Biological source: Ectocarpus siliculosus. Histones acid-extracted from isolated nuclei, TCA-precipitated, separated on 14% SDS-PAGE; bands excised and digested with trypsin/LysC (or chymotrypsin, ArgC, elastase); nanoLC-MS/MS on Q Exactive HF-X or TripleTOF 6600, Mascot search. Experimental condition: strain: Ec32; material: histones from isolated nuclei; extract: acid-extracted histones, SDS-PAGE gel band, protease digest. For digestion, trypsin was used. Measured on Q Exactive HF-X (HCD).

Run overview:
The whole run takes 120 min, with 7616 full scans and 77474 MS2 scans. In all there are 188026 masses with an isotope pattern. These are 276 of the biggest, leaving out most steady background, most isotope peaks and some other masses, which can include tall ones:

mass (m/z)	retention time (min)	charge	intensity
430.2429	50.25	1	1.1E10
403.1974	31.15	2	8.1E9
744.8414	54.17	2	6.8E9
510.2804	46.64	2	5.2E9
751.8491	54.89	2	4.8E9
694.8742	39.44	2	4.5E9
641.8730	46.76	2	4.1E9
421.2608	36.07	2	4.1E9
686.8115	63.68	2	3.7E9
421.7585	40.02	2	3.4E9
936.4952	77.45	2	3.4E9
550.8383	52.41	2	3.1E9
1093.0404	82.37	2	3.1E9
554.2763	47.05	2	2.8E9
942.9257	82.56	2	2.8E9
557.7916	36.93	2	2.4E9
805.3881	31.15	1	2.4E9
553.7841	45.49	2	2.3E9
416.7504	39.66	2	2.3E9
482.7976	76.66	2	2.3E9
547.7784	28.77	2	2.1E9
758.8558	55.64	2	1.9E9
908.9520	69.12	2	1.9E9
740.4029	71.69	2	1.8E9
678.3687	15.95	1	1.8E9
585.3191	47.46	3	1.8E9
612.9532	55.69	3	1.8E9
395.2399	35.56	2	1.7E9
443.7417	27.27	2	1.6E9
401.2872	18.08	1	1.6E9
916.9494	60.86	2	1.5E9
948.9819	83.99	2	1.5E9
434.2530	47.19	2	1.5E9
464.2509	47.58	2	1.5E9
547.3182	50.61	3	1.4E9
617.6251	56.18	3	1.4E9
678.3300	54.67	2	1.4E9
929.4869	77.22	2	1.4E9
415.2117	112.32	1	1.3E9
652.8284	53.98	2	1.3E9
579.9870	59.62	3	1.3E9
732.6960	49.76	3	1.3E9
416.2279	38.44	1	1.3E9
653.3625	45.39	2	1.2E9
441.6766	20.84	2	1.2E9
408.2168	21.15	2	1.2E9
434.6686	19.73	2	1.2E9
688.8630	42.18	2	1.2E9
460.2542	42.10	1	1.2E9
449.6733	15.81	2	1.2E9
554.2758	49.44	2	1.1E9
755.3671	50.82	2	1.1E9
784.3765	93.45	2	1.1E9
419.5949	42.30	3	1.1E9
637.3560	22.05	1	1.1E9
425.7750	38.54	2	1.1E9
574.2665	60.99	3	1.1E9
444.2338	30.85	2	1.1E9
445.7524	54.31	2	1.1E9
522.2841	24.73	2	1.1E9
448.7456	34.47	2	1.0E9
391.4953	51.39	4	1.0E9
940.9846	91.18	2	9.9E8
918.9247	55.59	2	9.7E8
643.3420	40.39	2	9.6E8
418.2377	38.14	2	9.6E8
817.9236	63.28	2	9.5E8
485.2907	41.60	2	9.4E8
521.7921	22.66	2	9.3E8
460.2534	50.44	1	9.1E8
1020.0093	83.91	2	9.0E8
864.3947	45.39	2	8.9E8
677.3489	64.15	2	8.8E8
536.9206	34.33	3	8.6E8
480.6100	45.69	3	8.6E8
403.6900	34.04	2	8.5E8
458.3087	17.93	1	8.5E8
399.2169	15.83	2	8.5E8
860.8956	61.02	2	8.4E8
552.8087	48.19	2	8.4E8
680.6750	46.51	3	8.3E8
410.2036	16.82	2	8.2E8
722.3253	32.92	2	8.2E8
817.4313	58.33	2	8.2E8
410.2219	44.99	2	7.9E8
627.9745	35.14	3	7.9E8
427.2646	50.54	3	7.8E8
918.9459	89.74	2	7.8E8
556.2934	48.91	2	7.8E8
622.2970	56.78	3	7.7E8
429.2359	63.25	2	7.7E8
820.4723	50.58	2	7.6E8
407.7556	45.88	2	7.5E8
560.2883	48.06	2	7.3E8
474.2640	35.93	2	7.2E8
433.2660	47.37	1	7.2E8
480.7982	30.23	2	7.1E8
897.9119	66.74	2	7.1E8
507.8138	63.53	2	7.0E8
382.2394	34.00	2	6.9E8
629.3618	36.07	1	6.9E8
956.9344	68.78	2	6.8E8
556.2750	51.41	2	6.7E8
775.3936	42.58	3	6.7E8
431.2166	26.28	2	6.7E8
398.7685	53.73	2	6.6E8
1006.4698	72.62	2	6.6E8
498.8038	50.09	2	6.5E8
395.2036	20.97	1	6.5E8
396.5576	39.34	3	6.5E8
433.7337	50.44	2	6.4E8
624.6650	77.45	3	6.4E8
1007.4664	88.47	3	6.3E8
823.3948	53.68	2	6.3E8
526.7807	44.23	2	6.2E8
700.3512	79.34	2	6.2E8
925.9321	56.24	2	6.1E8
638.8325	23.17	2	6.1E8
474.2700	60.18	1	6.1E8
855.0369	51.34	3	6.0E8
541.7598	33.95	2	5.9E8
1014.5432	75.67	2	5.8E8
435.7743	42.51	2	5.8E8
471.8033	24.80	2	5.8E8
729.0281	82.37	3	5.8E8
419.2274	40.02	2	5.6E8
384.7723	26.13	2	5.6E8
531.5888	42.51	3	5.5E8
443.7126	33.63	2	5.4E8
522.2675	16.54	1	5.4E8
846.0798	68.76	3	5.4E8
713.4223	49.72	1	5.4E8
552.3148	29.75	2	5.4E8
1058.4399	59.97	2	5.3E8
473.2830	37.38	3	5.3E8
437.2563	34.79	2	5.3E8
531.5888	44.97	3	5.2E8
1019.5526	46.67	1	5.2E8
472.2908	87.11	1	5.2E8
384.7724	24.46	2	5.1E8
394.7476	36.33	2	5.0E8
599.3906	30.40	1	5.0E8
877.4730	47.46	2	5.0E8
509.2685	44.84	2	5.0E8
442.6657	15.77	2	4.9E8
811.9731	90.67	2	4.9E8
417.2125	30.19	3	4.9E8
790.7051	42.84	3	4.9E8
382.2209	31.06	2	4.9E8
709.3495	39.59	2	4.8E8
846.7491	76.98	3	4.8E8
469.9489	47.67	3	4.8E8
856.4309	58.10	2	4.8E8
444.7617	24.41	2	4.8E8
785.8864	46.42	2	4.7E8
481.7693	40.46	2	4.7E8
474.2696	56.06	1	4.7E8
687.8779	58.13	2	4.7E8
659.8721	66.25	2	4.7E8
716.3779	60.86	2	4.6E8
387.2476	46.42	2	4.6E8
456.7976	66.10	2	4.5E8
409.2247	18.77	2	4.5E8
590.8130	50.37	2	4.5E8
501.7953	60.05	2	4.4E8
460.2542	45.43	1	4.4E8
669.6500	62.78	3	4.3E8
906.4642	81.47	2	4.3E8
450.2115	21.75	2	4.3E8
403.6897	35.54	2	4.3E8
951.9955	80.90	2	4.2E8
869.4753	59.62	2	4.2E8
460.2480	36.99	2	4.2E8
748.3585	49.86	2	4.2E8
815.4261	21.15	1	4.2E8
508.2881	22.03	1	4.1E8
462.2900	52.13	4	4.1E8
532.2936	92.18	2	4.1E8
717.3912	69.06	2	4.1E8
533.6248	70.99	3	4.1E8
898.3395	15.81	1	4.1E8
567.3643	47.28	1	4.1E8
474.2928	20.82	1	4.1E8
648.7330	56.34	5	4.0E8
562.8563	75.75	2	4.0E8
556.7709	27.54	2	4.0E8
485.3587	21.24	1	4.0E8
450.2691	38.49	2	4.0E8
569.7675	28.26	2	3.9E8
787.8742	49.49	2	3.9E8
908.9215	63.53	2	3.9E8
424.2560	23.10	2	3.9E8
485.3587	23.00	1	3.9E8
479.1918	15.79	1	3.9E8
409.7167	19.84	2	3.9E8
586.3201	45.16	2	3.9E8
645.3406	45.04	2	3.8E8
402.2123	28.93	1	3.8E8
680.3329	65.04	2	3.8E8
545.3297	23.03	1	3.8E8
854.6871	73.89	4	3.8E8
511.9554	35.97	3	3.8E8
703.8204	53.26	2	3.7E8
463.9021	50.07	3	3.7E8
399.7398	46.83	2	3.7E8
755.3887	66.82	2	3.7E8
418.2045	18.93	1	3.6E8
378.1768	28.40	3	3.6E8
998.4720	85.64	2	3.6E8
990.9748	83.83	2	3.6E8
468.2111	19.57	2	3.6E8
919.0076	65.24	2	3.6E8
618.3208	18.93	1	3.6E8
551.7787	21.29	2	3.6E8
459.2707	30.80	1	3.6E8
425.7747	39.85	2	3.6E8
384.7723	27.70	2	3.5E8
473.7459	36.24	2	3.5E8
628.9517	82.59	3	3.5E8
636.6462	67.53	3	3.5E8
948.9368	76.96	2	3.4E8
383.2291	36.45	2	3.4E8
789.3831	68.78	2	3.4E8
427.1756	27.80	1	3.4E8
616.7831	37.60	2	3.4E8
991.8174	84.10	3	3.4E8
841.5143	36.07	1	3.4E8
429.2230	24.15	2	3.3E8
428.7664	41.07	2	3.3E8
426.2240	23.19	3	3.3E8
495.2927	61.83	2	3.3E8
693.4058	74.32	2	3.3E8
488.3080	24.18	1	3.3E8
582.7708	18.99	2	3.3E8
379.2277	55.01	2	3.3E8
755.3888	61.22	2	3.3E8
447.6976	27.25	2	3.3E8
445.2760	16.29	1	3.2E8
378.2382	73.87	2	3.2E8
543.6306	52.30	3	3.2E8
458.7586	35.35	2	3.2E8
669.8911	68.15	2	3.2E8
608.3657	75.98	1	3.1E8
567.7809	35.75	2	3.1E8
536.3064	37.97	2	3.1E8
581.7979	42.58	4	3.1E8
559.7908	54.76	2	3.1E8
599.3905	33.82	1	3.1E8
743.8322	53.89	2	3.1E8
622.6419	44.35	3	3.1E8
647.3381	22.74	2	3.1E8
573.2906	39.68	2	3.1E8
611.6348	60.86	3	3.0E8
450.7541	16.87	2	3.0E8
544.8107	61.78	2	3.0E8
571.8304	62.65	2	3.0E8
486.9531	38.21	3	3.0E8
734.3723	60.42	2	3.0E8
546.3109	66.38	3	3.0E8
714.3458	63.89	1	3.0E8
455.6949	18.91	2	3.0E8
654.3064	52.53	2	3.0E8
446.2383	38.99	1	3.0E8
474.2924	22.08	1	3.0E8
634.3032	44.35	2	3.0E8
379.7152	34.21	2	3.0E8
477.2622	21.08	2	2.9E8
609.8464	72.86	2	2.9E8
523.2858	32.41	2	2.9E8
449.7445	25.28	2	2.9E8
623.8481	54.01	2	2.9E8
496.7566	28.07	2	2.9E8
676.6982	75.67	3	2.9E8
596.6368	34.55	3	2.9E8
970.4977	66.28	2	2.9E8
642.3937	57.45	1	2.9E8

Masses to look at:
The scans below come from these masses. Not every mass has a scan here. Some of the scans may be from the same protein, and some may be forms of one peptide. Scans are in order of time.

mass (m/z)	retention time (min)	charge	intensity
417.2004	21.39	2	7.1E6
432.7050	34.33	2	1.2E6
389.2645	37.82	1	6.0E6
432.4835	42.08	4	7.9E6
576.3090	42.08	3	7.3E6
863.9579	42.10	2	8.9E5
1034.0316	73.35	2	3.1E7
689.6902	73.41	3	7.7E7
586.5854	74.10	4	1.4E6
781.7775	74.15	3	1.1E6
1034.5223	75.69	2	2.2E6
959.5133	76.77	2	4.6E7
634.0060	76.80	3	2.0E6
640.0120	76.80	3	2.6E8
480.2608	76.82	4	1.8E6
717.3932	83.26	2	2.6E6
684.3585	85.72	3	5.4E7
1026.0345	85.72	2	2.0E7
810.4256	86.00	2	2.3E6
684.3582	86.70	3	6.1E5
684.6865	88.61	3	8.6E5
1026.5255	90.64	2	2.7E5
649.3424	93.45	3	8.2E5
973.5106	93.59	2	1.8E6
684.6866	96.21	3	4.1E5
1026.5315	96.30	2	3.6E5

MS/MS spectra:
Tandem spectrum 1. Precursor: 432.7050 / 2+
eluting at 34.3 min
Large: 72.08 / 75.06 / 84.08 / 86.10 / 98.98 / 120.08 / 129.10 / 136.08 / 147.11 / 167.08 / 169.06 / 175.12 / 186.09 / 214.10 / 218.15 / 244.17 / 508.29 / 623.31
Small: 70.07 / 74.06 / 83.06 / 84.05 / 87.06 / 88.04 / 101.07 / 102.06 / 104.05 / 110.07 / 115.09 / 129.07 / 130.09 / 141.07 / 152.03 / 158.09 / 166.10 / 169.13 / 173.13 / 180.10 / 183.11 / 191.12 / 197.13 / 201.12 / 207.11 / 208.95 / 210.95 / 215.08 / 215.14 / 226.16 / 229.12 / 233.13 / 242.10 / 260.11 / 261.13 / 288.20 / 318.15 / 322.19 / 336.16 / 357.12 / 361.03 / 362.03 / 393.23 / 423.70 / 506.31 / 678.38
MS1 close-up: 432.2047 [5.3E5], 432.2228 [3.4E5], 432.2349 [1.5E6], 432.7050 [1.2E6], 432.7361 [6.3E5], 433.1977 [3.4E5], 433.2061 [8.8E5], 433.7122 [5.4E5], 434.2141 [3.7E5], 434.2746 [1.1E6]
Rank 1: (pyro)-QMNGYLR
Chance of being right: 90%
Fragment matches:
y1 175.12
y2 288.20
y4 508.29
b3 357.12
y1-NH3 158.09
a1 84.05
a2 215.08
p-H2O++ 423.70
immonium L/I 86.10
immonium N 87.06
immonium Q 101.07
immonium M 104.05
immonium Y 136.08

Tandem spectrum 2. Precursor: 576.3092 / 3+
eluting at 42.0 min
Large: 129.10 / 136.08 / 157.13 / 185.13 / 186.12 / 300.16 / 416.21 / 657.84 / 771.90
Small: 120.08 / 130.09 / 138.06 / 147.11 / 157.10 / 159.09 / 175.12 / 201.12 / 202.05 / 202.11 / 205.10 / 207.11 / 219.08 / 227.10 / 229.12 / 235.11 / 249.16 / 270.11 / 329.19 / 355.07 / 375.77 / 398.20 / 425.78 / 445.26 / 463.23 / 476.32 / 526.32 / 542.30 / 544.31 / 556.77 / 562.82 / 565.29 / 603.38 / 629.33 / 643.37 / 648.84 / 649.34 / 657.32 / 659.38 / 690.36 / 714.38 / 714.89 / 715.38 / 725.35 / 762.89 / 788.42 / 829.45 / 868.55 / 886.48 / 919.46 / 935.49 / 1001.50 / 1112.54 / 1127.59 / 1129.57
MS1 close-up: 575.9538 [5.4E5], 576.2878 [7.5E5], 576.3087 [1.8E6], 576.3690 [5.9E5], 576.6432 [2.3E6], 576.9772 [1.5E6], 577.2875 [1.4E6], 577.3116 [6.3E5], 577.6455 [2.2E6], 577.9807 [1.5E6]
Rank 1: AIDIGKQN(deam)GWVKPGDK
Chance of being right: 99%
Fragment matches:
y1 147.11
y4 416.21
y5 544.31
y7 829.45
y8 886.48
y9 1001.50
y10++ 565.29
y11++ 629.33
y12++ 657.84
y13++ 714.38
y14++ 771.90
b2 185.13
b3 300.16
y1-H2O 129.10
y1-NH3 130.09
y4-H2O 398.20
y10-NH3 1112.54
y10-NH3++ 556.77
y12-H2O++ 648.84
y14-H2O++ 762.89
a2 157.13
internal-GK 186.12
internal-ID-CO 201.12
internal-ID 229.12
internal-PGD 270.11
immonium W 159.09
y12-H2O++ isotope 649.34
y13++ isotope 714.89

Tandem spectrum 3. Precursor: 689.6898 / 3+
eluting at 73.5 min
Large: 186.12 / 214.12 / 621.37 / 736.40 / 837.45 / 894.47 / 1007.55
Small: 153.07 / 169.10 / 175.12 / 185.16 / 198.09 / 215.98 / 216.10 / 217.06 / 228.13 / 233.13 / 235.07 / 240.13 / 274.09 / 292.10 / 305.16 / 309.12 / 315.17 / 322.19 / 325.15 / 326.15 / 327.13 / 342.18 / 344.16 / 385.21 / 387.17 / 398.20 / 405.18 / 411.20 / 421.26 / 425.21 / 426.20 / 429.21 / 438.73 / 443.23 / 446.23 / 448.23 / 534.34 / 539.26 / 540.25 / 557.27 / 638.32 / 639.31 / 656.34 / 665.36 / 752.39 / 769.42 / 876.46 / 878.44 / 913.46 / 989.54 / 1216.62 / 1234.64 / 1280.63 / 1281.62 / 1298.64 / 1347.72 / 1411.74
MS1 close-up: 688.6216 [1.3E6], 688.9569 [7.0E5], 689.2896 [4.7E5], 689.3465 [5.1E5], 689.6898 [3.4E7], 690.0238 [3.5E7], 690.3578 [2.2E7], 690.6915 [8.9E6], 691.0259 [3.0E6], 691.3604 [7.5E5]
Rank 1: NVQSQVIGSM(ox)IGTDSIVFR
Chance of being right: 99%
Fragment matches:
y1 175.12
y2 322.19
y3 421.26
y4 534.34
y5 621.37
y6 736.40
y7 837.45
y8 894.47
y9 1007.55
y12 1298.64
b2 214.12
b3 342.18
b4 429.21
b5 557.27
b6 656.34
b7 769.42
y2-NH3 305.16
y8-H2O 876.46
y8-H2O++ 438.73
y9-H2O 989.54
y12-CH4SO 1234.64
y12-H2O 1280.63
y12-NH3 1281.62
y13-CH4SO 1347.72
b3-NH3 325.15
b4-H2O 411.20
b5-H2O 539.26
b6-H2O 638.32
b6-NH3 639.31
b7-NH3 752.39
a2 186.12
internal-QS-H2O 198.09
internal-QS 216.10
internal-SM(ox)-H2O 217.06
internal-VQ 228.13
internal-SM(ox) 235.07
internal-GSM(ox)-H2O 274.09
internal-GSM(ox) 292.10
internal-VQS 315.17
internal-QSQ-H2O 326.15
internal-QSQ 344.16
internal-IGSM(ox) 405.18
internal-VQSQ 443.23

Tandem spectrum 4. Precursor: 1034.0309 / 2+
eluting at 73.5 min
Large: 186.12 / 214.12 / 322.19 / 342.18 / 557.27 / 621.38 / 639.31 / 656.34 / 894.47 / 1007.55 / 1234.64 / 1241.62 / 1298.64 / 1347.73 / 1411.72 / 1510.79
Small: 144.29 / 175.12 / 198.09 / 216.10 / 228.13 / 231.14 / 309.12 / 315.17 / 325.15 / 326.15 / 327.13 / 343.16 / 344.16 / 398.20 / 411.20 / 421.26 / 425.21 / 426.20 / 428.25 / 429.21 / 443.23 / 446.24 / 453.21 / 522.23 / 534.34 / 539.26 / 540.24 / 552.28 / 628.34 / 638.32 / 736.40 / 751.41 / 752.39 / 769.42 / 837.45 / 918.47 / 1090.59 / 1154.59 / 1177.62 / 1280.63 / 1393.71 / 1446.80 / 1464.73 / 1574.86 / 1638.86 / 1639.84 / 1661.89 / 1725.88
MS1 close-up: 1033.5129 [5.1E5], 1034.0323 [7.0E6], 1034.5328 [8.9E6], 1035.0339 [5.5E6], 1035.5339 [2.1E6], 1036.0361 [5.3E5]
Same neutral mass as scan 3, in a different charge state and at about the same time. Recurring here: that scan's y3, y4, y5, y6, y7, y8, y9 and y12.
Rank 1: NVQSQVIGSM(ox)IGTDSIVFR
Chance of being right: 99%
Fragment matches:
y1 175.12
y2 322.19
y3 421.26
y4 534.34
y5 621.38
y6 736.40
y7 837.45
y8 894.47
y9 1007.55
y10 1154.59
y11 1241.62
y12 1298.64
y13 1411.72
y14 1510.79
y15 1638.86
y16 1725.88
b2 214.12
b3 342.18
b4 429.21
b5 557.27
b6 656.34
b7 769.42
y10-CH4SO 1090.59
y11-CH4SO 1177.62
y12-CH4SO 1234.64
y12-H2O 1280.63
y13-CH4SO 1347.73
y13-H2O 1393.71
y14-CH4SO 1446.80
y15-CH4SO 1574.86
y16-CH4SO 1661.89
y17-H2O++ 918.47
b3-NH3 325.15
b4-H2O 411.20
b5-H2O 539.26
b5-NH3 540.24
b6-H2O 638.32
b6-NH3 639.31
b7-H2O 751.41
b7-NH3 752.39
a2 186.12
a6 628.34
internal-QS-H2O 198.09
internal-QS 216.10
internal-VQ 228.13
internal-VQS 315.17
internal-QSQ-H2O 326.15
internal-QSQ 344.16
internal-SQVI 428.25
internal-VQSQ 443.23

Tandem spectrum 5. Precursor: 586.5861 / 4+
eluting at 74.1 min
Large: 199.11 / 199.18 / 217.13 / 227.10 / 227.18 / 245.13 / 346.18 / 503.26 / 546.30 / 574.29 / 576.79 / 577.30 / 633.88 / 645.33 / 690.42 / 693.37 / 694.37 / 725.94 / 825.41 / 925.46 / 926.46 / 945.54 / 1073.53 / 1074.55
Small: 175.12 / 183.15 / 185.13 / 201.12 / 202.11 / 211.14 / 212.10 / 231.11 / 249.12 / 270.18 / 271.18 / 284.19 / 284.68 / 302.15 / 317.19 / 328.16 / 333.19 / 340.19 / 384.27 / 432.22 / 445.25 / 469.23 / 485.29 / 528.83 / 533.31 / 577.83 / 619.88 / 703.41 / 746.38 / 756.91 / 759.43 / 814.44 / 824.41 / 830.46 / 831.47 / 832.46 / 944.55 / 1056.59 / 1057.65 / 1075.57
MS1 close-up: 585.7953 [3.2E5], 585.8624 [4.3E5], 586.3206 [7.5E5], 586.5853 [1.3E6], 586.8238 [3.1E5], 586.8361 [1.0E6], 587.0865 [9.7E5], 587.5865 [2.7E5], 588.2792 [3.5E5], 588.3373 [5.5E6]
Rank 1: LLAKYRPDVPILAFTAAADAAR
Chance of being right: 99%
Fragment matches:
y1 175.12
y3 317.19
y4 432.22
y5 503.26
y6 574.29
y7 645.33
y8 746.38
b2 227.18
b11++ 633.88
b12++ 690.42
b13++ 725.94
a2 199.18

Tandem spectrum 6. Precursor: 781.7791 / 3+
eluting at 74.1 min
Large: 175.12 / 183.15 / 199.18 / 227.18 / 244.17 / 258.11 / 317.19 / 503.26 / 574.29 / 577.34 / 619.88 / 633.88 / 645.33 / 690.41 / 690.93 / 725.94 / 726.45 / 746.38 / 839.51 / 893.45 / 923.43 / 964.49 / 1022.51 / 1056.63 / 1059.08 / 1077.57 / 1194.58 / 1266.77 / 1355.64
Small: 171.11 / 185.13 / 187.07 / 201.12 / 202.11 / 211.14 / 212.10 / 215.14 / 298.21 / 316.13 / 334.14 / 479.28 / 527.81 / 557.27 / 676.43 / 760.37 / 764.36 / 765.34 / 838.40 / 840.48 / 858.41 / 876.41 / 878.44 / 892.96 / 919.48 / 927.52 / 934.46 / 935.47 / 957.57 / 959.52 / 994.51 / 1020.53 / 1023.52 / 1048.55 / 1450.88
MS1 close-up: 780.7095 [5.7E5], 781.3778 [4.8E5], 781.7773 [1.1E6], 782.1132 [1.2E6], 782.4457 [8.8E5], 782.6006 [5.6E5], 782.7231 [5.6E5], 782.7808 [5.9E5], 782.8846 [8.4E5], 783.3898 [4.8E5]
The same neutral mass as scan 5, at another charge and at about the same time. The peaks in common include that scan's b11++, b13++, y1, y3, y5, y6, y7 and y8.
Rank 1: LLAKYRPDVPILAFTAAADAAR
Chance of being right: 99%
Fragment matches:
y1 175.12
y3 317.19
y5 503.26
y6 574.29
y7 645.33
y8 746.38
y9 893.45
y10 964.49
y11 1077.57
y18++ 959.52
y20++ 1059.08
b2 227.18
b3 298.21
b8++ 479.28
b9 1056.63
b10++ 577.34
b11 1266.77
b11++ 633.88
b13 1450.88
b13++ 725.94
y6-NH3 557.27
y9-NH3 876.41
a2 199.18
internal-PI-CO 183.15
internal-LA 185.13
internal-AD 187.07
internal-PI 211.14
internal-AAD 258.11
b13++ isotope 726.45

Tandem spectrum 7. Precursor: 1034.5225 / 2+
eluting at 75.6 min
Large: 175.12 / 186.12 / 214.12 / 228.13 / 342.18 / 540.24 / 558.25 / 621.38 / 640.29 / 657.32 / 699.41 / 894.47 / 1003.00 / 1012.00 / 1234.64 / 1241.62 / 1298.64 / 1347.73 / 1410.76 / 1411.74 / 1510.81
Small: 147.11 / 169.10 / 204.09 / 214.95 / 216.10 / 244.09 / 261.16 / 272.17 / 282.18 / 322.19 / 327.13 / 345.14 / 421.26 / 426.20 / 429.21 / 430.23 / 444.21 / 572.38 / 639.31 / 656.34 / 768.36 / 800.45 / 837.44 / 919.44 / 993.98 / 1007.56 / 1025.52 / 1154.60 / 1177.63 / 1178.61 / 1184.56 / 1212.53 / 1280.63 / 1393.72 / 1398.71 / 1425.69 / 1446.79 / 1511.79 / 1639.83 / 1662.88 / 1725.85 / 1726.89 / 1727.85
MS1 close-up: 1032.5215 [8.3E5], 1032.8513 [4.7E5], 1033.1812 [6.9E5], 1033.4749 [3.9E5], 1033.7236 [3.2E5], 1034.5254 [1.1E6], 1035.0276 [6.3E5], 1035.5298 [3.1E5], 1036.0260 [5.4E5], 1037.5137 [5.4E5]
Against scan 3, this peptide measures about 0.98 Da heavier. The peaks in common include scan 3's y1, y2, y3, y5, y7, y8, y9 and y12. Shifted by that mass: scan 3's b5 to 558.25, b6 to 657.32.
Rank 1: NVQSQ(deam)VIGSM(ox)IGTDSIVFR
Chance of being right: 99%
Fragment matches:
y1 175.12
y2 322.19
y3 421.26
y5 621.38
y7 837.44
y8 894.47
y9 1007.56
y10 1154.60
y11 1241.62
y12 1298.64
y13 1411.74
y14 1510.81
y15 1639.83
y16 1726.89
b2 214.12
b3 342.18
b4 429.21
b5 558.25
b6 657.32
y12-CH4SO 1234.64
y12-H2O 1280.63
y13-CH4SO 1347.73
y13-H2O 1393.72
y14-CH4SO 1446.79
y16-CH4SO 1662.88
y17-NH3++ 919.44
b5-H2O 540.24
b6-H2O 639.31
b6-NH3 640.29
a2 186.12
p-H2O++ 1025.52
internal-QS 216.10
internal-VQ 228.13
internal-QSQ(deam)-H2O 327.13
internal-QSQ(deam) 345.14
internal-VQSQ(deam) 444.21

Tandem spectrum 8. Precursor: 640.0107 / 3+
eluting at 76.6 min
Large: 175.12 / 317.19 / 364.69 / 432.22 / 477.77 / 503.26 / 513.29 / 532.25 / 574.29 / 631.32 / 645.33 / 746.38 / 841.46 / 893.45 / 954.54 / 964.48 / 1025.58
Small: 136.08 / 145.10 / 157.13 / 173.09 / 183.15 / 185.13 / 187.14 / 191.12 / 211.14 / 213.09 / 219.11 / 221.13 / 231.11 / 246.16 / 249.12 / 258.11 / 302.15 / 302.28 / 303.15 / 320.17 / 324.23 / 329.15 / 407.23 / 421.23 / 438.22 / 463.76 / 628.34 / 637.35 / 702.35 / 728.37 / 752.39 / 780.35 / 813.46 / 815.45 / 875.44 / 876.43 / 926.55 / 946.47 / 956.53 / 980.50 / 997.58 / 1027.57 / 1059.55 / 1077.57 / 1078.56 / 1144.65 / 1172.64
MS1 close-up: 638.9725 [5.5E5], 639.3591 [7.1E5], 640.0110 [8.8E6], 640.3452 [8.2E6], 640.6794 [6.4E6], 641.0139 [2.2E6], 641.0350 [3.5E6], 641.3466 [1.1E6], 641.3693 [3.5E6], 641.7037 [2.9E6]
Against scan 5, this peptide measures about 425.31 Da lighter. Recurring here: scan 5's y1, y3, y4, y5, y6, y7 and y8. Shifted by that mass, divided by the ion's charge: scan 5's b11++ to 421.23 (b7++ here), b12++ to 477.77 (b8++ here), b13++ to 513.29 (b9++ here).
Rank 1: YRPDVPILAFTAAADAAR
Chance of being right: 99%
Fragment matches:
y1 175.12
y2 246.16
y3 317.19
y4 432.22
y5 503.26
y6 574.29
y7 645.33
y8 746.38
y9 893.45
y10 964.48
y11 1077.57
b4 532.25
b5 631.32
b6 728.37
b6++ 364.69
b7 841.46
b7++ 421.23
b8 954.54
b8++ 477.77
b9 1025.58
b9++ 513.29
b10 1172.64
b11++ 637.35
y9-H2O 875.44
y9-NH3 876.43
y9-H2O++ 438.22
y10-H2O 946.47
y11-H2O 1059.55
b2-NH3 303.15
b11-H2O++ 628.34
a7 813.46
a8 926.55
a9 997.58
a10 1144.65
internal-TA-CO 145.10
internal-LA-CO 157.13
internal-TA 173.09
internal-PI-CO 183.15
internal-LA 185.13
internal-AF-CO 191.12
internal-PI 211.14
internal-PD 213.09
internal-AF 219.11
internal-FT-CO 221.13
internal-FT-H2O 231.11
internal-FT 249.12
internal-AAD 258.11
internal-PIL 324.23
internal-AAAD 329.15
immonium Y 136.08

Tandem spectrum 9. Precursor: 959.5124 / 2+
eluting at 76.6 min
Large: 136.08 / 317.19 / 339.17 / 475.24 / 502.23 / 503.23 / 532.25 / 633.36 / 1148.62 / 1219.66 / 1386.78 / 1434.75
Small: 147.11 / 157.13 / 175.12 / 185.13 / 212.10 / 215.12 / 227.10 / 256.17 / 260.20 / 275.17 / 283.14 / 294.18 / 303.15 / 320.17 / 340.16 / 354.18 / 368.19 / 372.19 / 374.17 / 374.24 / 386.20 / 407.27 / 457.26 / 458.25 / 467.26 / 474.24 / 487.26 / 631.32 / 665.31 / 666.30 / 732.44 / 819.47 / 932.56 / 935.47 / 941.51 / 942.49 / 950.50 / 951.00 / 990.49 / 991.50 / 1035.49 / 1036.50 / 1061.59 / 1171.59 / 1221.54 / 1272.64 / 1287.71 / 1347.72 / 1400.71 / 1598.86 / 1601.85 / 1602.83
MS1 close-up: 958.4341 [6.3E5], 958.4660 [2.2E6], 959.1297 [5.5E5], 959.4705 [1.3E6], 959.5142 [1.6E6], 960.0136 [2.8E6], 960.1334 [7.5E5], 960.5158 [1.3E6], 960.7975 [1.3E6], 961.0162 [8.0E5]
The same neutral mass as scan 8, in a different charge state and at about the same time. The peaks in common include scan 8's b4, b5, y1 and y3.
Rank 1: YRPDVPILAFTAAADAAR
Chance of being right: 90%
Fragment matches:
y1 175.12
y3 317.19
y13 1287.71
y14 1386.78
y16 1598.86
b2 320.17
b4 532.25
b5 631.32
y10-NH3++ 474.24
b2-NH3 303.15
p-NH3++ 951.00
immonium Y 136.08

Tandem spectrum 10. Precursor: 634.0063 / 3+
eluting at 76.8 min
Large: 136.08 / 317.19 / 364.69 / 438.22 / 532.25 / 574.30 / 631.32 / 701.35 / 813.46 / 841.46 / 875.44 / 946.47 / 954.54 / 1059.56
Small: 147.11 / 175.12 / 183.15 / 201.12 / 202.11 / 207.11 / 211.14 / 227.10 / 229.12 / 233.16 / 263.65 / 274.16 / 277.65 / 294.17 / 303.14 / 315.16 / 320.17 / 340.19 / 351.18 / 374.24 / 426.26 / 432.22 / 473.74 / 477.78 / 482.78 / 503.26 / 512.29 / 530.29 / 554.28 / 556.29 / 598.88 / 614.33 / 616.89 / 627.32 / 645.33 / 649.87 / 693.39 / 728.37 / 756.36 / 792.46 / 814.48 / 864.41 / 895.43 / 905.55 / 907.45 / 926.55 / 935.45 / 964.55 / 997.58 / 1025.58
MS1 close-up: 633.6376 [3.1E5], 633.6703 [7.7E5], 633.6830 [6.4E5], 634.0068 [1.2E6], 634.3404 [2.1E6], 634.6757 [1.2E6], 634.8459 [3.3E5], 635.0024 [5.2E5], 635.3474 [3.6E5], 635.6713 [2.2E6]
Relative to scan 9, the neutral mass is about 18.01 Da lighter. Recurring here: scan 9's b2, b4, b5, y1 and y3.
Rank 1: YRPDVPILAFT(-h2o)AAADAAR
Chance of being right: 90%
Fragment matches:
y1 175.12
y3 317.19
y4 432.22
y5 503.26
y6 574.30
y7 645.33
y9 875.44
y9++ 438.22
y10 946.47
y10++ 473.74
y11 1059.56
y11++ 530.29
b2 320.17
b4 532.25
b5 631.32
b6 728.37
b6++ 364.69
b7 841.46
b8 954.54
b8++ 477.78
b9 1025.58
y6-H2O 556.29
y7-H2O 627.32
b2-NH3 303.14
a7 813.46
a8 926.55
a9 997.58
internal-PI-CO 183.15
internal-PI 211.14
immonium Y 136.08

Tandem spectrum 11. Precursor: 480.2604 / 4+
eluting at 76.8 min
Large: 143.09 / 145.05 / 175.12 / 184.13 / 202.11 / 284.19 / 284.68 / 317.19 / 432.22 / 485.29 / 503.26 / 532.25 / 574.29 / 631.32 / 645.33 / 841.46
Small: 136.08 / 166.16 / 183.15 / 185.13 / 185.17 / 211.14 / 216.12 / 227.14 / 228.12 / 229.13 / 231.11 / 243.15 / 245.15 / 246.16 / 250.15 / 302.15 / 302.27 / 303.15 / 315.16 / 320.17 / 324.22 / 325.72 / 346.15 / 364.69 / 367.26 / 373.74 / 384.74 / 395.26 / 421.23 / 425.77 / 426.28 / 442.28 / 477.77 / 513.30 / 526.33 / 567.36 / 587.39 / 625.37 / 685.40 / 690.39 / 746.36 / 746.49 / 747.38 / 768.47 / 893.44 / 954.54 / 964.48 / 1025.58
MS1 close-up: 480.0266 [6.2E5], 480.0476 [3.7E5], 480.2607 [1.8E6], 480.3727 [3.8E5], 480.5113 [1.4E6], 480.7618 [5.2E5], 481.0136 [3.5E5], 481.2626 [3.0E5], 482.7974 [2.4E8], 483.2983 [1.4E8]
The same neutral mass as scan 8, at another charge and at about the same time. Recurring here: scan 8's y1, y2, y3, y4, y5, y6, y7 and y10.
Rank 1: YRPDVPILAFTAAADAAR
Chance of being right: 99%
Fragment matches:
y1 175.12
y2 246.16
y3 317.19
y4 432.22
y5 503.26
y6 574.29
y7 645.33
y10 964.48
b2 320.17
b4 532.25
b5 631.32
b6++ 364.69
b7 841.46
b7++ 421.23
b8 954.54
b8++ 477.77
b9 1025.58
b9++ 513.30
y2-NH3 229.13
b2-NH3 303.15
internal-PI-CO 183.15
internal-LA 185.13
internal-PI 211.14
internal-PILA 395.26
immonium Y 136.08

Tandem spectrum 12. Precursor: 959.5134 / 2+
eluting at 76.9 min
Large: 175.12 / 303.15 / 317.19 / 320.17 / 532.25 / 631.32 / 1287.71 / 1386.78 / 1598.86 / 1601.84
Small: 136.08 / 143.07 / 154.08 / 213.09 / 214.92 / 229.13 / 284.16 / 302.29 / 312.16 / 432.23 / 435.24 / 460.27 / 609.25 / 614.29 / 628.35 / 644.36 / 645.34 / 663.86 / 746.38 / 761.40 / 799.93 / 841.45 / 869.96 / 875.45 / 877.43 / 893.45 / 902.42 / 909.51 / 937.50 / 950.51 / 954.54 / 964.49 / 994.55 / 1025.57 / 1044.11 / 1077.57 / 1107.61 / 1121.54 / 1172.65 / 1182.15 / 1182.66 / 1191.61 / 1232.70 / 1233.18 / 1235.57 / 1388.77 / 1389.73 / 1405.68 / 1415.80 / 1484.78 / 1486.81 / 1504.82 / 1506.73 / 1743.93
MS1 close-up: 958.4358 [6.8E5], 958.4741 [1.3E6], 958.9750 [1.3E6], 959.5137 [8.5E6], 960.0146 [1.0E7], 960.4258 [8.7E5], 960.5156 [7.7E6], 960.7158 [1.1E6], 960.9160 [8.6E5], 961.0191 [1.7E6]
The same neutral mass as scan 11, at another charge and at about the same time. The peaks in common include that scan's b7, b8, b9, y1, y3, y4, y7 and y10.
Rank 1: YRPDVPILAFTAAADAAR
Chance of being right: 99%
Fragment matches:
y1 175.12
y3 317.19
y4 432.23
y7 645.34
y8 746.38
y9 893.45
y10 964.49
y11 1077.57
y13 1287.71
y13++ 644.36
y14 1386.78
y16 1598.86
y16++ 799.93
b2 320.17
b4 532.25
b5 631.32
b7 841.45
b8 954.54
b9 1025.57
b10 1172.65
b14 1486.81
b15 1601.84
b17 1743.93
y2-NH3 229.13
y9-H2O 875.45
y15-NH3 1484.78
b2-NH3 303.15
b5-NH3 614.29
b11-H2O++ 628.35
b12-H2O++ 663.86
p-H2O++ 950.51
internal-PD 213.09
internal-PDV 312.16
immonium Y 136.08

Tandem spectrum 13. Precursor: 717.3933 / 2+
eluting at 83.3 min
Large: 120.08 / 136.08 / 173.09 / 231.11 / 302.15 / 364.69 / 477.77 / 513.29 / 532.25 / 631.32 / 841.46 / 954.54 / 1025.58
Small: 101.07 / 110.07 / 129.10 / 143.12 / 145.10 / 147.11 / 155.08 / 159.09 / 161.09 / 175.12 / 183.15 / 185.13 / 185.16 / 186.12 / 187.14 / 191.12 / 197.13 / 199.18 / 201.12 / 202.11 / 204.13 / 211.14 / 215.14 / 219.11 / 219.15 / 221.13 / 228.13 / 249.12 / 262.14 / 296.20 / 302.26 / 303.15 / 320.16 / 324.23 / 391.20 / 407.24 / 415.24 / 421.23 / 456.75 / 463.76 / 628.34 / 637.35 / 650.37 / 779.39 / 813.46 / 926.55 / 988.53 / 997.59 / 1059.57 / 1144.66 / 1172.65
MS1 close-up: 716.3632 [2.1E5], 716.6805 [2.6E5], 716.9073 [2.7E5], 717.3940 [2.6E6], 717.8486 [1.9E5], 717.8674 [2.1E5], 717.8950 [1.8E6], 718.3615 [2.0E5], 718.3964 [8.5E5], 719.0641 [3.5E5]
Relative to scan 8, this peptide measures about 484.24 Da lighter. Recurring here: that scan's b7, b7++, b8, b8++, b9, b9++, b10 and b11++. Shifted by that mass: that scan's y7 to 161.09 (y2 here), y8 to 262.14 (y3 here).
Rank 1: YRPDVPILAFTAA
Chance of being right: 99%
Fragment matches:
y2 161.09
y3 262.14
b4 532.25
b5 631.32
b6++ 364.69
b7 841.46
b7++ 421.23
b8 954.54
b8++ 477.77
b9 1025.58
b9++ 513.29
b10 1172.65
b11++ 637.35
y4-H2O 391.20
b2-NH3 303.15
b11-H2O++ 628.34
a7 813.46
a8 926.55
a9 997.59
a10 1144.66
internal-TA-CO 145.10
internal-TA-H2O 155.08
internal-TA 173.09
internal-PI-CO 183.15
internal-LA 185.13
internal-AF-CO 191.12
internal-VP 197.13
internal-PI 211.14
internal-AF 219.11
internal-FT-CO 221.13
internal-FT-H2O 231.11
internal-FT 249.12
internal-PIL 324.23
immonium F 120.08
immonium Y 136.08

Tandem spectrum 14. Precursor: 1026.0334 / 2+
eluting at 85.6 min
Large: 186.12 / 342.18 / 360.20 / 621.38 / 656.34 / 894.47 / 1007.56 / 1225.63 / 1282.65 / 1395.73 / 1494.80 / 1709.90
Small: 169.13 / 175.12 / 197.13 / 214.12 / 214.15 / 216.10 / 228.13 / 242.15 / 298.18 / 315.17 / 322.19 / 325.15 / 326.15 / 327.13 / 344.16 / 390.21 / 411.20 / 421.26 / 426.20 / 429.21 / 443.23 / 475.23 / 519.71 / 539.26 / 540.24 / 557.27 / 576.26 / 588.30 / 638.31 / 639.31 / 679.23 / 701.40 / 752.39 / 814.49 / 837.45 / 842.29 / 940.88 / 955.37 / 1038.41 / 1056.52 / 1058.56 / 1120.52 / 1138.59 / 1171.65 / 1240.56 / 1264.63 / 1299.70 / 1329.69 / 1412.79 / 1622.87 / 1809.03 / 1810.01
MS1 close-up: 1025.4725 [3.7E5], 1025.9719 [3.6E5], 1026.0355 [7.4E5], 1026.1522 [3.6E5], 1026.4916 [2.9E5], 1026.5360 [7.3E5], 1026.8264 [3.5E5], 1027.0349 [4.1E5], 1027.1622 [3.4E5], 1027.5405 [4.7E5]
Compared with scan 4, the neutral mass is about 15.99 Da lighter. Shared peaks include that scan's b6, y1, y2, y3, y5, y7, y8 and y9. Shifted by that mass: scan 4's y10 to 1138.59, y11 to 1225.63, y12 to 1282.65, y13 to 1395.73, y14 to 1494.80.
Rank 1: NVQSQVIGSMIGTDSIVFR
Chance of being right: 99%
Fragment matches:
y1 175.12
y2 322.19
y3 421.26
y5 621.38
y7 837.45
y8 894.47
y9 1007.56
y10 1138.59
y11 1225.63
y12 1282.65
y13 1395.73
y14 1494.80
y15 1622.87
y16 1709.90
b2 214.12
b3 342.18
b4 429.21
b5 557.27
b6 656.34
y12-H2O 1264.63
b3-NH3 325.15
b4-H2O 411.20
b5-H2O 539.26
b5-NH3 540.24
b6-NH3 639.31
b7-NH3 752.39
a2 186.12
internal-QS 216.10
internal-VQ 228.13
internal-VQS 315.17
internal-QSQ-H2O 326.15
internal-QSQ 344.16
internal-VQSQ 443.23

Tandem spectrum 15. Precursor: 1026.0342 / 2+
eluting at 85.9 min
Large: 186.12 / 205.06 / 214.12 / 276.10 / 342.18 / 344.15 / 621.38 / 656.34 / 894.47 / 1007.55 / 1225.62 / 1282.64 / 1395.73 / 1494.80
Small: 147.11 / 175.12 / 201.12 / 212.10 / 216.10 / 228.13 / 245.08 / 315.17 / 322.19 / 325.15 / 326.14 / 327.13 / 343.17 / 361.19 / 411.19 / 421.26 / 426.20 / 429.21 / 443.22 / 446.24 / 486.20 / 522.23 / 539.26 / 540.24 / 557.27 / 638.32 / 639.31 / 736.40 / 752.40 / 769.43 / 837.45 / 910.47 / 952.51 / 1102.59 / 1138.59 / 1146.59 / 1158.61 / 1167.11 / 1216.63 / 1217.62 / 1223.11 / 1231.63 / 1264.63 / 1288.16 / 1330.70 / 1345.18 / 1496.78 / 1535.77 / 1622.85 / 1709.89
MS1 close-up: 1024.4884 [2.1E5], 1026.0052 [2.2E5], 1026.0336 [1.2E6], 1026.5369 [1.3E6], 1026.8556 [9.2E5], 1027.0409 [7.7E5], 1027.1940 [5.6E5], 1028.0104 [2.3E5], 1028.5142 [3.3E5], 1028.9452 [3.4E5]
Same precursor as scan 14 and at about the same time. Shared peaks include scan 14's y9, y10, y11, y12, y13, y14, y15 and y16.
Rank 1: NVQSQVIGSMIGTDSIVFR
Chance of being right: 99%
Fragment matches:
y1 175.12
y2 322.19
y3 421.26
y5 621.38
y6 736.40
y7 837.45
y8 894.47
y9 1007.55
y10 1138.59
y11 1225.62
y12 1282.64
y13 1395.73
y14 1494.80
y15 1622.85
y16 1709.89
b2 214.12
b3 342.18
b4 429.21
b5 557.27
b6 656.34
y12-H2O 1264.63
y17-H2O++ 910.47
b3-NH3 325.15
b5-H2O 539.26
b5-NH3 540.24
b6-H2O 638.32
b6-NH3 639.31
b7-NH3 752.40
a2 186.12
internal-SI 201.12
internal-QS 216.10
internal-VQ 228.13
internal-GSM 276.10
internal-VQS 315.17
internal-QSQ-H2O 326.14
internal-QSQ 344.15
internal-VQSQ 443.22

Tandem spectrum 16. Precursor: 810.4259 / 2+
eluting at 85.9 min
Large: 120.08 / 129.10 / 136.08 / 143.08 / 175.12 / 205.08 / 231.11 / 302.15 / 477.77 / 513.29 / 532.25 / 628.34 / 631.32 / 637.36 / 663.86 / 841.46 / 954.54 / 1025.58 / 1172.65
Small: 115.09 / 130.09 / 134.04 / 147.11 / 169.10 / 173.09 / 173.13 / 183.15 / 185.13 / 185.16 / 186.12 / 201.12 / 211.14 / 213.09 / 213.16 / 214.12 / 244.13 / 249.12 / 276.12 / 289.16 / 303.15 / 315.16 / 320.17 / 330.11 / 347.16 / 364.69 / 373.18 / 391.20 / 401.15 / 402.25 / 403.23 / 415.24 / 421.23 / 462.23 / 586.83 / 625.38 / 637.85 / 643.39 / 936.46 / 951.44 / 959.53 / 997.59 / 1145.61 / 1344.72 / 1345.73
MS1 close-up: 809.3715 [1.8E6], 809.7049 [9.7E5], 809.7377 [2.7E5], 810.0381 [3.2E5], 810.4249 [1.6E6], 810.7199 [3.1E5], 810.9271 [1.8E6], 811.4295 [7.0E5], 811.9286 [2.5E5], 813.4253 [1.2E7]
Relative to scan 13, the neutral mass is about 186.07 Da heavier. Shared peaks include that scan's b5, b7, b7++, b8, b8++, b9, b9++ and b10.
Rank 1: YRPDVPILAFTAAAD
Chance of being right: 99%
Fragment matches:
y1 134.04
y2 205.08
y3 276.12
b4 532.25
b5 631.32
b7 841.46
b7++ 421.23
b8 954.54
b8++ 477.77
b9 1025.58
b9++ 513.29
b10 1172.65
b10++ 586.83
b2-NH3 303.15
b11-H2O++ 628.34
b12-H2O++ 663.86
internal-AA-CO 115.09
internal-AA 143.08
internal-TA 173.09
internal-PI-CO 183.15
internal-LA 185.13
internal-PI 211.14
internal-PD 213.09
internal-AAA 214.12
internal-FT-H2O 231.11
internal-TAA 244.13
internal-FT 249.12
internal-TAAA 315.16
internal-AFTA 391.20
immonium F 120.08
immonium Y 136.08

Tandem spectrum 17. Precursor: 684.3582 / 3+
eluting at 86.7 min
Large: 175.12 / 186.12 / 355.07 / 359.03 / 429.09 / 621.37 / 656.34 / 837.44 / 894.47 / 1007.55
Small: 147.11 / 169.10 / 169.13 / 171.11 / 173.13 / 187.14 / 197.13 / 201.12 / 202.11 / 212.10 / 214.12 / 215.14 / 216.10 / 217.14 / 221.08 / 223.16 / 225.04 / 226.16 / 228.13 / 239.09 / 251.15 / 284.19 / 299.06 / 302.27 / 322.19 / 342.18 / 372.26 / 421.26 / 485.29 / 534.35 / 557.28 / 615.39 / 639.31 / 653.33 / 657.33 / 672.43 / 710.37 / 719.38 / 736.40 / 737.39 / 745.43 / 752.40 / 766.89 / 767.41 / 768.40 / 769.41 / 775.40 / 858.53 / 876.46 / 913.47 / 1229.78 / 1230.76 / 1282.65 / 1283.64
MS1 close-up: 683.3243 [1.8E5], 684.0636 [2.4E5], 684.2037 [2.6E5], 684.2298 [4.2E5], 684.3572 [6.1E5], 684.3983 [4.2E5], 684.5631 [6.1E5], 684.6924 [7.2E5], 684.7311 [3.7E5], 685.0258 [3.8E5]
The same neutral mass as scan 14, in a different charge state. Recurring here: scan 14's y1, y2, y3, y5, y7, y8, y9 and y12.
Rank 1: NVQSQVIGSMIGTDSIVFR
Chance of being right: 99%
Fragment matches:
y1 175.12
y2 322.19
y3 421.26
y4 534.35
y5 621.37
y6 736.40
y7 837.44
y8 894.47
y9 1007.55
y12 1282.65
b2 214.12
b3 342.18
b6 656.34
b7 769.41
b9 913.47
y6-NH3 719.38
y8-H2O 876.46
b6-NH3 639.31
b7-NH3 752.40
a2 186.12
internal-IG 171.11
internal-SI-CO 173.13
internal-SI 201.12
internal-VQ 228.13

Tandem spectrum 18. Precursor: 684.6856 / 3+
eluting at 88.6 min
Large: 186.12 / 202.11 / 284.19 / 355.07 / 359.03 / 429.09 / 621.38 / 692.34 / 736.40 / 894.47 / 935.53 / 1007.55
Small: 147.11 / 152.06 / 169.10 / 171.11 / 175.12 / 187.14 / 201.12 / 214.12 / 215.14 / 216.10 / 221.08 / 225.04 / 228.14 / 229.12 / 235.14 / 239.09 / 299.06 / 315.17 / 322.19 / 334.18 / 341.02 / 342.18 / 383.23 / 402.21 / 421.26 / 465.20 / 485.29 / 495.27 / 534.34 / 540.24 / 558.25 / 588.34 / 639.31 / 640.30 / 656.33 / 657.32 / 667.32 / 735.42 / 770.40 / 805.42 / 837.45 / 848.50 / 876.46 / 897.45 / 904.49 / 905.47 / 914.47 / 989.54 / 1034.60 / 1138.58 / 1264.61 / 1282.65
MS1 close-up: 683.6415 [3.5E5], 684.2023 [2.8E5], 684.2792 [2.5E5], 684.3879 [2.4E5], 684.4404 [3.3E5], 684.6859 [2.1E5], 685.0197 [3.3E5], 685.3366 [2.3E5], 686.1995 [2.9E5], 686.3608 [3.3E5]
Relative to scan 15, the neutral mass is about 0.98 Da heavier. Recurring here: that scan's y2, y3, y5, y6, y7, y8, y9 and y12. Shifted by that mass: scan 15's b5 to 558.25, b6 to 657.32.
Rank 1: NVQSQ(deam)VIGSMIGTDSIVFR
Chance of being right: 90%
Next best: NVQ(deam)SQVIGSMIGTDSIVFR, probability 5%
Fragment matches under the best match:
y1 175.12
y2 322.19
y3 421.26
y4 534.34
y5 621.38
y6 736.40
y7 837.45
y8 894.47
y9 1007.55
y12 1282.65
b2 214.12
b3 342.18
b5 558.25
b6 657.32
b7 770.40
b9 914.47
y8-H2O 876.46
y9-H2O 989.54
y9-H2O++ 495.27
b5-H2O 540.24
b6-H2O 639.31
b6-NH3 640.30
a2 186.12
internal-IG 171.11
internal-SI 201.12
internal-QS 216.10
internal-VQ 228.14
internal-Q(deam)V 229.12
internal-VQS 315.17

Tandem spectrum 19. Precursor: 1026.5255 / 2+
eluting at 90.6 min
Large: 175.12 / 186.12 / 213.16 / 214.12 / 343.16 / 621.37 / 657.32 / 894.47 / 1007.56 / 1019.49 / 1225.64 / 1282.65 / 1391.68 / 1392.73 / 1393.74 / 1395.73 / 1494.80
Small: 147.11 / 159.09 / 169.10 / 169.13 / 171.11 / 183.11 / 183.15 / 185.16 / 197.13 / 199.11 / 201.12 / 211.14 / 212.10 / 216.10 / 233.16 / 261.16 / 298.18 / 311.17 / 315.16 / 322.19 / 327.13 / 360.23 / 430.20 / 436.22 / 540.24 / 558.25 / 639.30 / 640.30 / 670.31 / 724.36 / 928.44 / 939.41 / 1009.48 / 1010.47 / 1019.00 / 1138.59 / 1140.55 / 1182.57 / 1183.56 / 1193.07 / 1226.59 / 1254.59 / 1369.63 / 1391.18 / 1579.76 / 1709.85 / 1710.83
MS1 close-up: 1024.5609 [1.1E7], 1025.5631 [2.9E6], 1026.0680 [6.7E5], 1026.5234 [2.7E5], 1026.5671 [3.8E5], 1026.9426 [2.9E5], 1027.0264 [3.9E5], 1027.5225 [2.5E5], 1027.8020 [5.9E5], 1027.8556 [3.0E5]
The same neutral mass as scan 18, at another charge, but 2 min later. A modification may sit on another residue here, which would move the fragments between the two sites. Shared peaks include scan 18's b5, b6, y1, y2, y5, y8, y9 and y12.
Rank 1: NVQ(deam)SQVIGSMIGTDSIVFR
Chance of being right: 95%
Fragment matches:
y1 175.12
y2 322.19
y5 621.37
y8 894.47
y9 1007.56
y10 1138.59
y11 1225.64
y12 1282.65
y13 1395.73
y14 1494.80
b2 214.12
b3 343.16
b4 430.20
b5 558.25
b6 657.32
b5-H2O 540.24
b6-H2O 639.30
b6-NH3 640.30
a2 186.12
a3 315.16
internal-IG 171.11
internal-SI-H2O 183.11
internal-VI-CO 185.16
internal-SI 201.12
internal-VI 213.16
internal-SQ 216.10

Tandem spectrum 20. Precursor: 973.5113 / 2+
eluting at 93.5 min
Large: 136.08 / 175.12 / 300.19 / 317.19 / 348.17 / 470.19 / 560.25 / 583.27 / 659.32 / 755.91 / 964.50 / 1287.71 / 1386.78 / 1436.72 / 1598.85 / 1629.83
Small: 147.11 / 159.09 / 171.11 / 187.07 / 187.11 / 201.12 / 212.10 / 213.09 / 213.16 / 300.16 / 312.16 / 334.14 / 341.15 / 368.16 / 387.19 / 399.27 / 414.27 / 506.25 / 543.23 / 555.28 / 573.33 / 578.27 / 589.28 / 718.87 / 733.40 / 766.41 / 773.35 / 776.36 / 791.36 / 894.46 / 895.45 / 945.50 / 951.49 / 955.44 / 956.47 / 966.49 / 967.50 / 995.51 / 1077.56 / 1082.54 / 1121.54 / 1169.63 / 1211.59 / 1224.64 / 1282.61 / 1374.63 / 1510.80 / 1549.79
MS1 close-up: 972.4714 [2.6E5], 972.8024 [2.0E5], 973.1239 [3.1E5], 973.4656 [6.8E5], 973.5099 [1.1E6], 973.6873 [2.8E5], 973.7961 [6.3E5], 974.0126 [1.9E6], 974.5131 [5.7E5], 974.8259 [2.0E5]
Rank 1: (fo)-YRPDVPILAFTAAADAAR
Chance of being right: 35%
Fragment matches:
y1 175.12
y3 317.19
y11 1077.56
y13 1287.71
y14 1386.78
y16 1598.85
b2 348.17
b4 560.25
b5 659.32
b15 1629.83
p-H2O++ 964.50
internal-AD 187.07
internal-PD 213.09
internal-PDV 312.16
immonium Y 136.08

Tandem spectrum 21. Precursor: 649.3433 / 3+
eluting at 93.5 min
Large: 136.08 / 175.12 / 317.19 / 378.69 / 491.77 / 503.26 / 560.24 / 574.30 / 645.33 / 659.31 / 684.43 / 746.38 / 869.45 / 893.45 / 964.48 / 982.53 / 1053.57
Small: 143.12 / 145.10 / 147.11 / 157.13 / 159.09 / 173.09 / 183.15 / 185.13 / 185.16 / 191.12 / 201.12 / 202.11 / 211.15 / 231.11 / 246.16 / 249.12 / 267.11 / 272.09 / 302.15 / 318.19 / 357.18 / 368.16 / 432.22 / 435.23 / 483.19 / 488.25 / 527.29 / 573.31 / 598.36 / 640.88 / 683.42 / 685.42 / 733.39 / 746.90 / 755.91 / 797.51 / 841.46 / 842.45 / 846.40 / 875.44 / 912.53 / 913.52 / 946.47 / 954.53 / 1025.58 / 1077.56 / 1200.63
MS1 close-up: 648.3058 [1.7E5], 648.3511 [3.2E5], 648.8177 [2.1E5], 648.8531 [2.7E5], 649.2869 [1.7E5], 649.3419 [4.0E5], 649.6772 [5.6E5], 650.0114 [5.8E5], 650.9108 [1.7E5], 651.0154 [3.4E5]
Against scan 11, this peptide measures about 28.00 Da heavier. Recurring here: scan 11's y1, y2, y3, y4, y5, y6, y7 and y10. Shifted by that mass, divided by the ion's charge: that scan's b4 to 560.24, b5 to 659.31, b6++ to 378.69, b7 to 869.45, b7++ to 435.23.
Rank 1: (fo)-YRPDVPILAFTAAADAAR
Chance of being right: 65%
Fragment matches:
y1 175.12
y2 246.16
y3 317.19
y4 432.22
y5 503.26
y6 574.30
y7 645.33
y8 746.38
y9 893.45
y10 964.48
b4 560.24
b5 659.31
b6++ 378.69
b7 869.45
b7++ 435.23
b8 982.53
b8++ 491.77
b9 1053.57
b9++ 527.29
y9-H2O 875.44
y10-H2O 946.47
a7 841.46
a9 1025.58
internal-TA-CO 145.10
internal-LA-CO 157.13
internal-TA 173.09
internal-PI-CO 183.15
internal-LA 185.13
internal-PI 211.15
internal-FT-H2O 231.11
internal-FT 249.12
immonium Y 136.08

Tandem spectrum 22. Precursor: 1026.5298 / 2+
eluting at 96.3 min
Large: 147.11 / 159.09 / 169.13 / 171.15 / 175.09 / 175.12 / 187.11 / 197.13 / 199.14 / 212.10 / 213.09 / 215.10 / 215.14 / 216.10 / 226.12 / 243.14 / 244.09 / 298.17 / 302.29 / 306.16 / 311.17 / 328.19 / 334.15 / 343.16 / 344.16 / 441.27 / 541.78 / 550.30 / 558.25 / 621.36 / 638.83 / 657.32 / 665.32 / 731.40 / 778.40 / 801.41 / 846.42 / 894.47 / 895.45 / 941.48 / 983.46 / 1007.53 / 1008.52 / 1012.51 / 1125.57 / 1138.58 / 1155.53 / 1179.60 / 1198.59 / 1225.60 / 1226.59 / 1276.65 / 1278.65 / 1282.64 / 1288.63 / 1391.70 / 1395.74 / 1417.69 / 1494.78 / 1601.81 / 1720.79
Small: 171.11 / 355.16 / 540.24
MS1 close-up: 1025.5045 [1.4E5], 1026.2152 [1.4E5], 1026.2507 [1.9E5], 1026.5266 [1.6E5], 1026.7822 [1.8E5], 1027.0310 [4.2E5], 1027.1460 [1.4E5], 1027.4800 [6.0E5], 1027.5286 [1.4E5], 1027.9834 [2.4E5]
Same precursor as scan 19, but 6 min later. A modification may sit on another residue here, which would move the fragments between the two sites. The peaks in common include that scan's y1, y5, y8, y9, y10, y12, y13 and y14.
Rank 1: N(deam)VQSQVIGSMIGTDSIVFR
Chance of being right: 95%
Fragment matches:
y1 175.12
y5 621.36
y8 894.47
y9 1007.53
y10 1138.58
y11 1225.60
y12 1282.64
y13 1395.74
y14 1494.78
b2 215.10
b3 343.16
b5 558.25
b6 657.32
b5-H2O 540.24
b12-NH3 1198.59
a2 187.11
internal-QSQ 344.16

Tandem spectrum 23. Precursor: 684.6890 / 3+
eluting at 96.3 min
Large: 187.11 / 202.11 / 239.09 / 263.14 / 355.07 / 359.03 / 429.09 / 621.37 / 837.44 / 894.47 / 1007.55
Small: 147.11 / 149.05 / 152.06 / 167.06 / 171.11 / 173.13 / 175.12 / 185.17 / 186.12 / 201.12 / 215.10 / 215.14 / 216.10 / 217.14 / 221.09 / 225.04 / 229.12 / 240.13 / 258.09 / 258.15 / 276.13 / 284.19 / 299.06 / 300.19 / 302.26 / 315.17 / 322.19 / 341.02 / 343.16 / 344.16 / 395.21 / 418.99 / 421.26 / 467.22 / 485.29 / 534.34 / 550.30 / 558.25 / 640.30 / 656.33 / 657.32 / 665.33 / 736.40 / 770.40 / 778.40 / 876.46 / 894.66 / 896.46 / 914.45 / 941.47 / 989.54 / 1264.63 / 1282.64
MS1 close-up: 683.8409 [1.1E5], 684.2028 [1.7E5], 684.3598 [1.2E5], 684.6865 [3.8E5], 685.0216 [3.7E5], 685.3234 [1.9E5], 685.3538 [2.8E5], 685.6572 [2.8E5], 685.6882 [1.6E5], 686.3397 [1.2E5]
The same neutral mass as scan 22, in a different charge state and at about the same time. The peaks in common include scan 22's b3, b5, b6, y1, y5, y8, y9 and y12.
Rank 1: N(deam)VQSQVIGSMIGTDSIVFR
Chance of being right: 95%
Fragment matches:
y1 175.12
y2 322.19
y3 421.26
y4 534.34
y5 621.37
y6 736.40
y7 837.44
y8 894.47
y9 1007.55
y12 1282.64
b2 215.10
b3 343.16
b5 558.25
b6 657.32
b7 770.40
b9 914.45
y8-H2O 876.46
y9-H2O 989.54
y12-H2O 1264.63
b6-NH3 640.30
b9-H2O 896.46
a2 187.11
a3 315.17
internal-IG 171.11
internal-SI-CO 173.13
internal-SI 201.12
internal-QS 216.10
internal-IGS-H2O 240.13
internal-IGS 258.15
internal-SIV 300.19

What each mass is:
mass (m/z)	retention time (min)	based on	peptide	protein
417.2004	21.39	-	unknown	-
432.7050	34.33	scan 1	(pyro)-QMNGYLR	Pyruvate kinase (D7FYR2)
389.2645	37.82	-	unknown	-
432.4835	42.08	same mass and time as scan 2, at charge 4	AIDIGKQN(deam)GWVKPGDK	Pyruvate kinase (D7FYR2)
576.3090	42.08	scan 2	AIDIGKQN(deam)GWVKPGDK	Pyruvate kinase (D7FYR2)
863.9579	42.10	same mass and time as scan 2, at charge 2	AIDIGKQN(deam)GWVKPGDK	Pyruvate kinase (D7FYR2)
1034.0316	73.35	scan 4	NVQSQVIGSM(ox)IGTDSIVFR	Pyruvate kinase (D7FYR2)
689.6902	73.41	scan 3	NVQSQVIGSM(ox)IGTDSIVFR	Pyruvate kinase (D7FYR2)
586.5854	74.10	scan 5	LLAKYRPDVPILAFTAAADAAR	Pyruvate kinase (D7FYR2)
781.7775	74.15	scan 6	LLAKYRPDVPILAFTAAADAAR	Pyruvate kinase (D7FYR2)
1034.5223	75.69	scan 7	NVQSQ(deam)VIGSM(ox)IGTDSIVFR	Pyruvate kinase (D7FYR2)
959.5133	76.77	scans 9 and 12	YRPDVPILAFTAAADAAR	Pyruvate kinase (D7FYR2)
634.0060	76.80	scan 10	YRPDVPILAFT(-h2o)AAADAAR	Pyruvate kinase (D7FYR2)
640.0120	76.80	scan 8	YRPDVPILAFTAAADAAR	Pyruvate kinase (D7FYR2)
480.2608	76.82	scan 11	YRPDVPILAFTAAADAAR	Pyruvate kinase (D7FYR2)
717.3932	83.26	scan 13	YRPDVPILAFTAA	Pyruvate kinase (D7FYR2)
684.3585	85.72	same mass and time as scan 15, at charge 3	NVQSQVIGSMIGTDSIVFR	Pyruvate kinase (D7FYR2)
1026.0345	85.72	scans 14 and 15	NVQSQVIGSMIGTDSIVFR	Pyruvate kinase (D7FYR2)
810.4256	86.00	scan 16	YRPDVPILAFTAAAD	Pyruvate kinase (D7FYR2)
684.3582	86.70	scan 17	NVQSQVIGSMIGTDSIVFR	Pyruvate kinase (D7FYR2)
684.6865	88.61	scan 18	NVQSQ(deam)VIGSMIGTDSIVFR (site uncertain)	Pyruvate kinase (D7FYR2)
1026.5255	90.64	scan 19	NVQ(deam)SQVIGSMIGTDSIVFR	Pyruvate kinase (D7FYR2)
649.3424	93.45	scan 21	(fo)-YRPDVPILAFTAAADAAR (uncertain)	Pyruvate kinase (D7FYR2), if the peptide is right
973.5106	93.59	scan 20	(fo)-YRPDVPILAFTAAADAAR (only a guess)	Pyruvate kinase (D7FYR2), if the peptide is right
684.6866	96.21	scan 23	N(deam)VQSQVIGSMIGTDSIVFR	Pyruvate kinase (D7FYR2)
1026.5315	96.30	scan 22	N(deam)VQSQVIGSMIGTDSIVFR	Pyruvate kinase (D7FYR2)

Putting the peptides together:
- Scans 1, 2, 3, 4, 5, 6, 7, 8, 9, 10, 11, 12, 13, 14, 15, 16, 17, 18, 19, 22 and 23: 7 peptides of Pyruvate kinase (Esi_0349_0012, D7FYR2). These scans cover residues 417-480 of its 504 residues. Scans 20 and 21 may belong here too.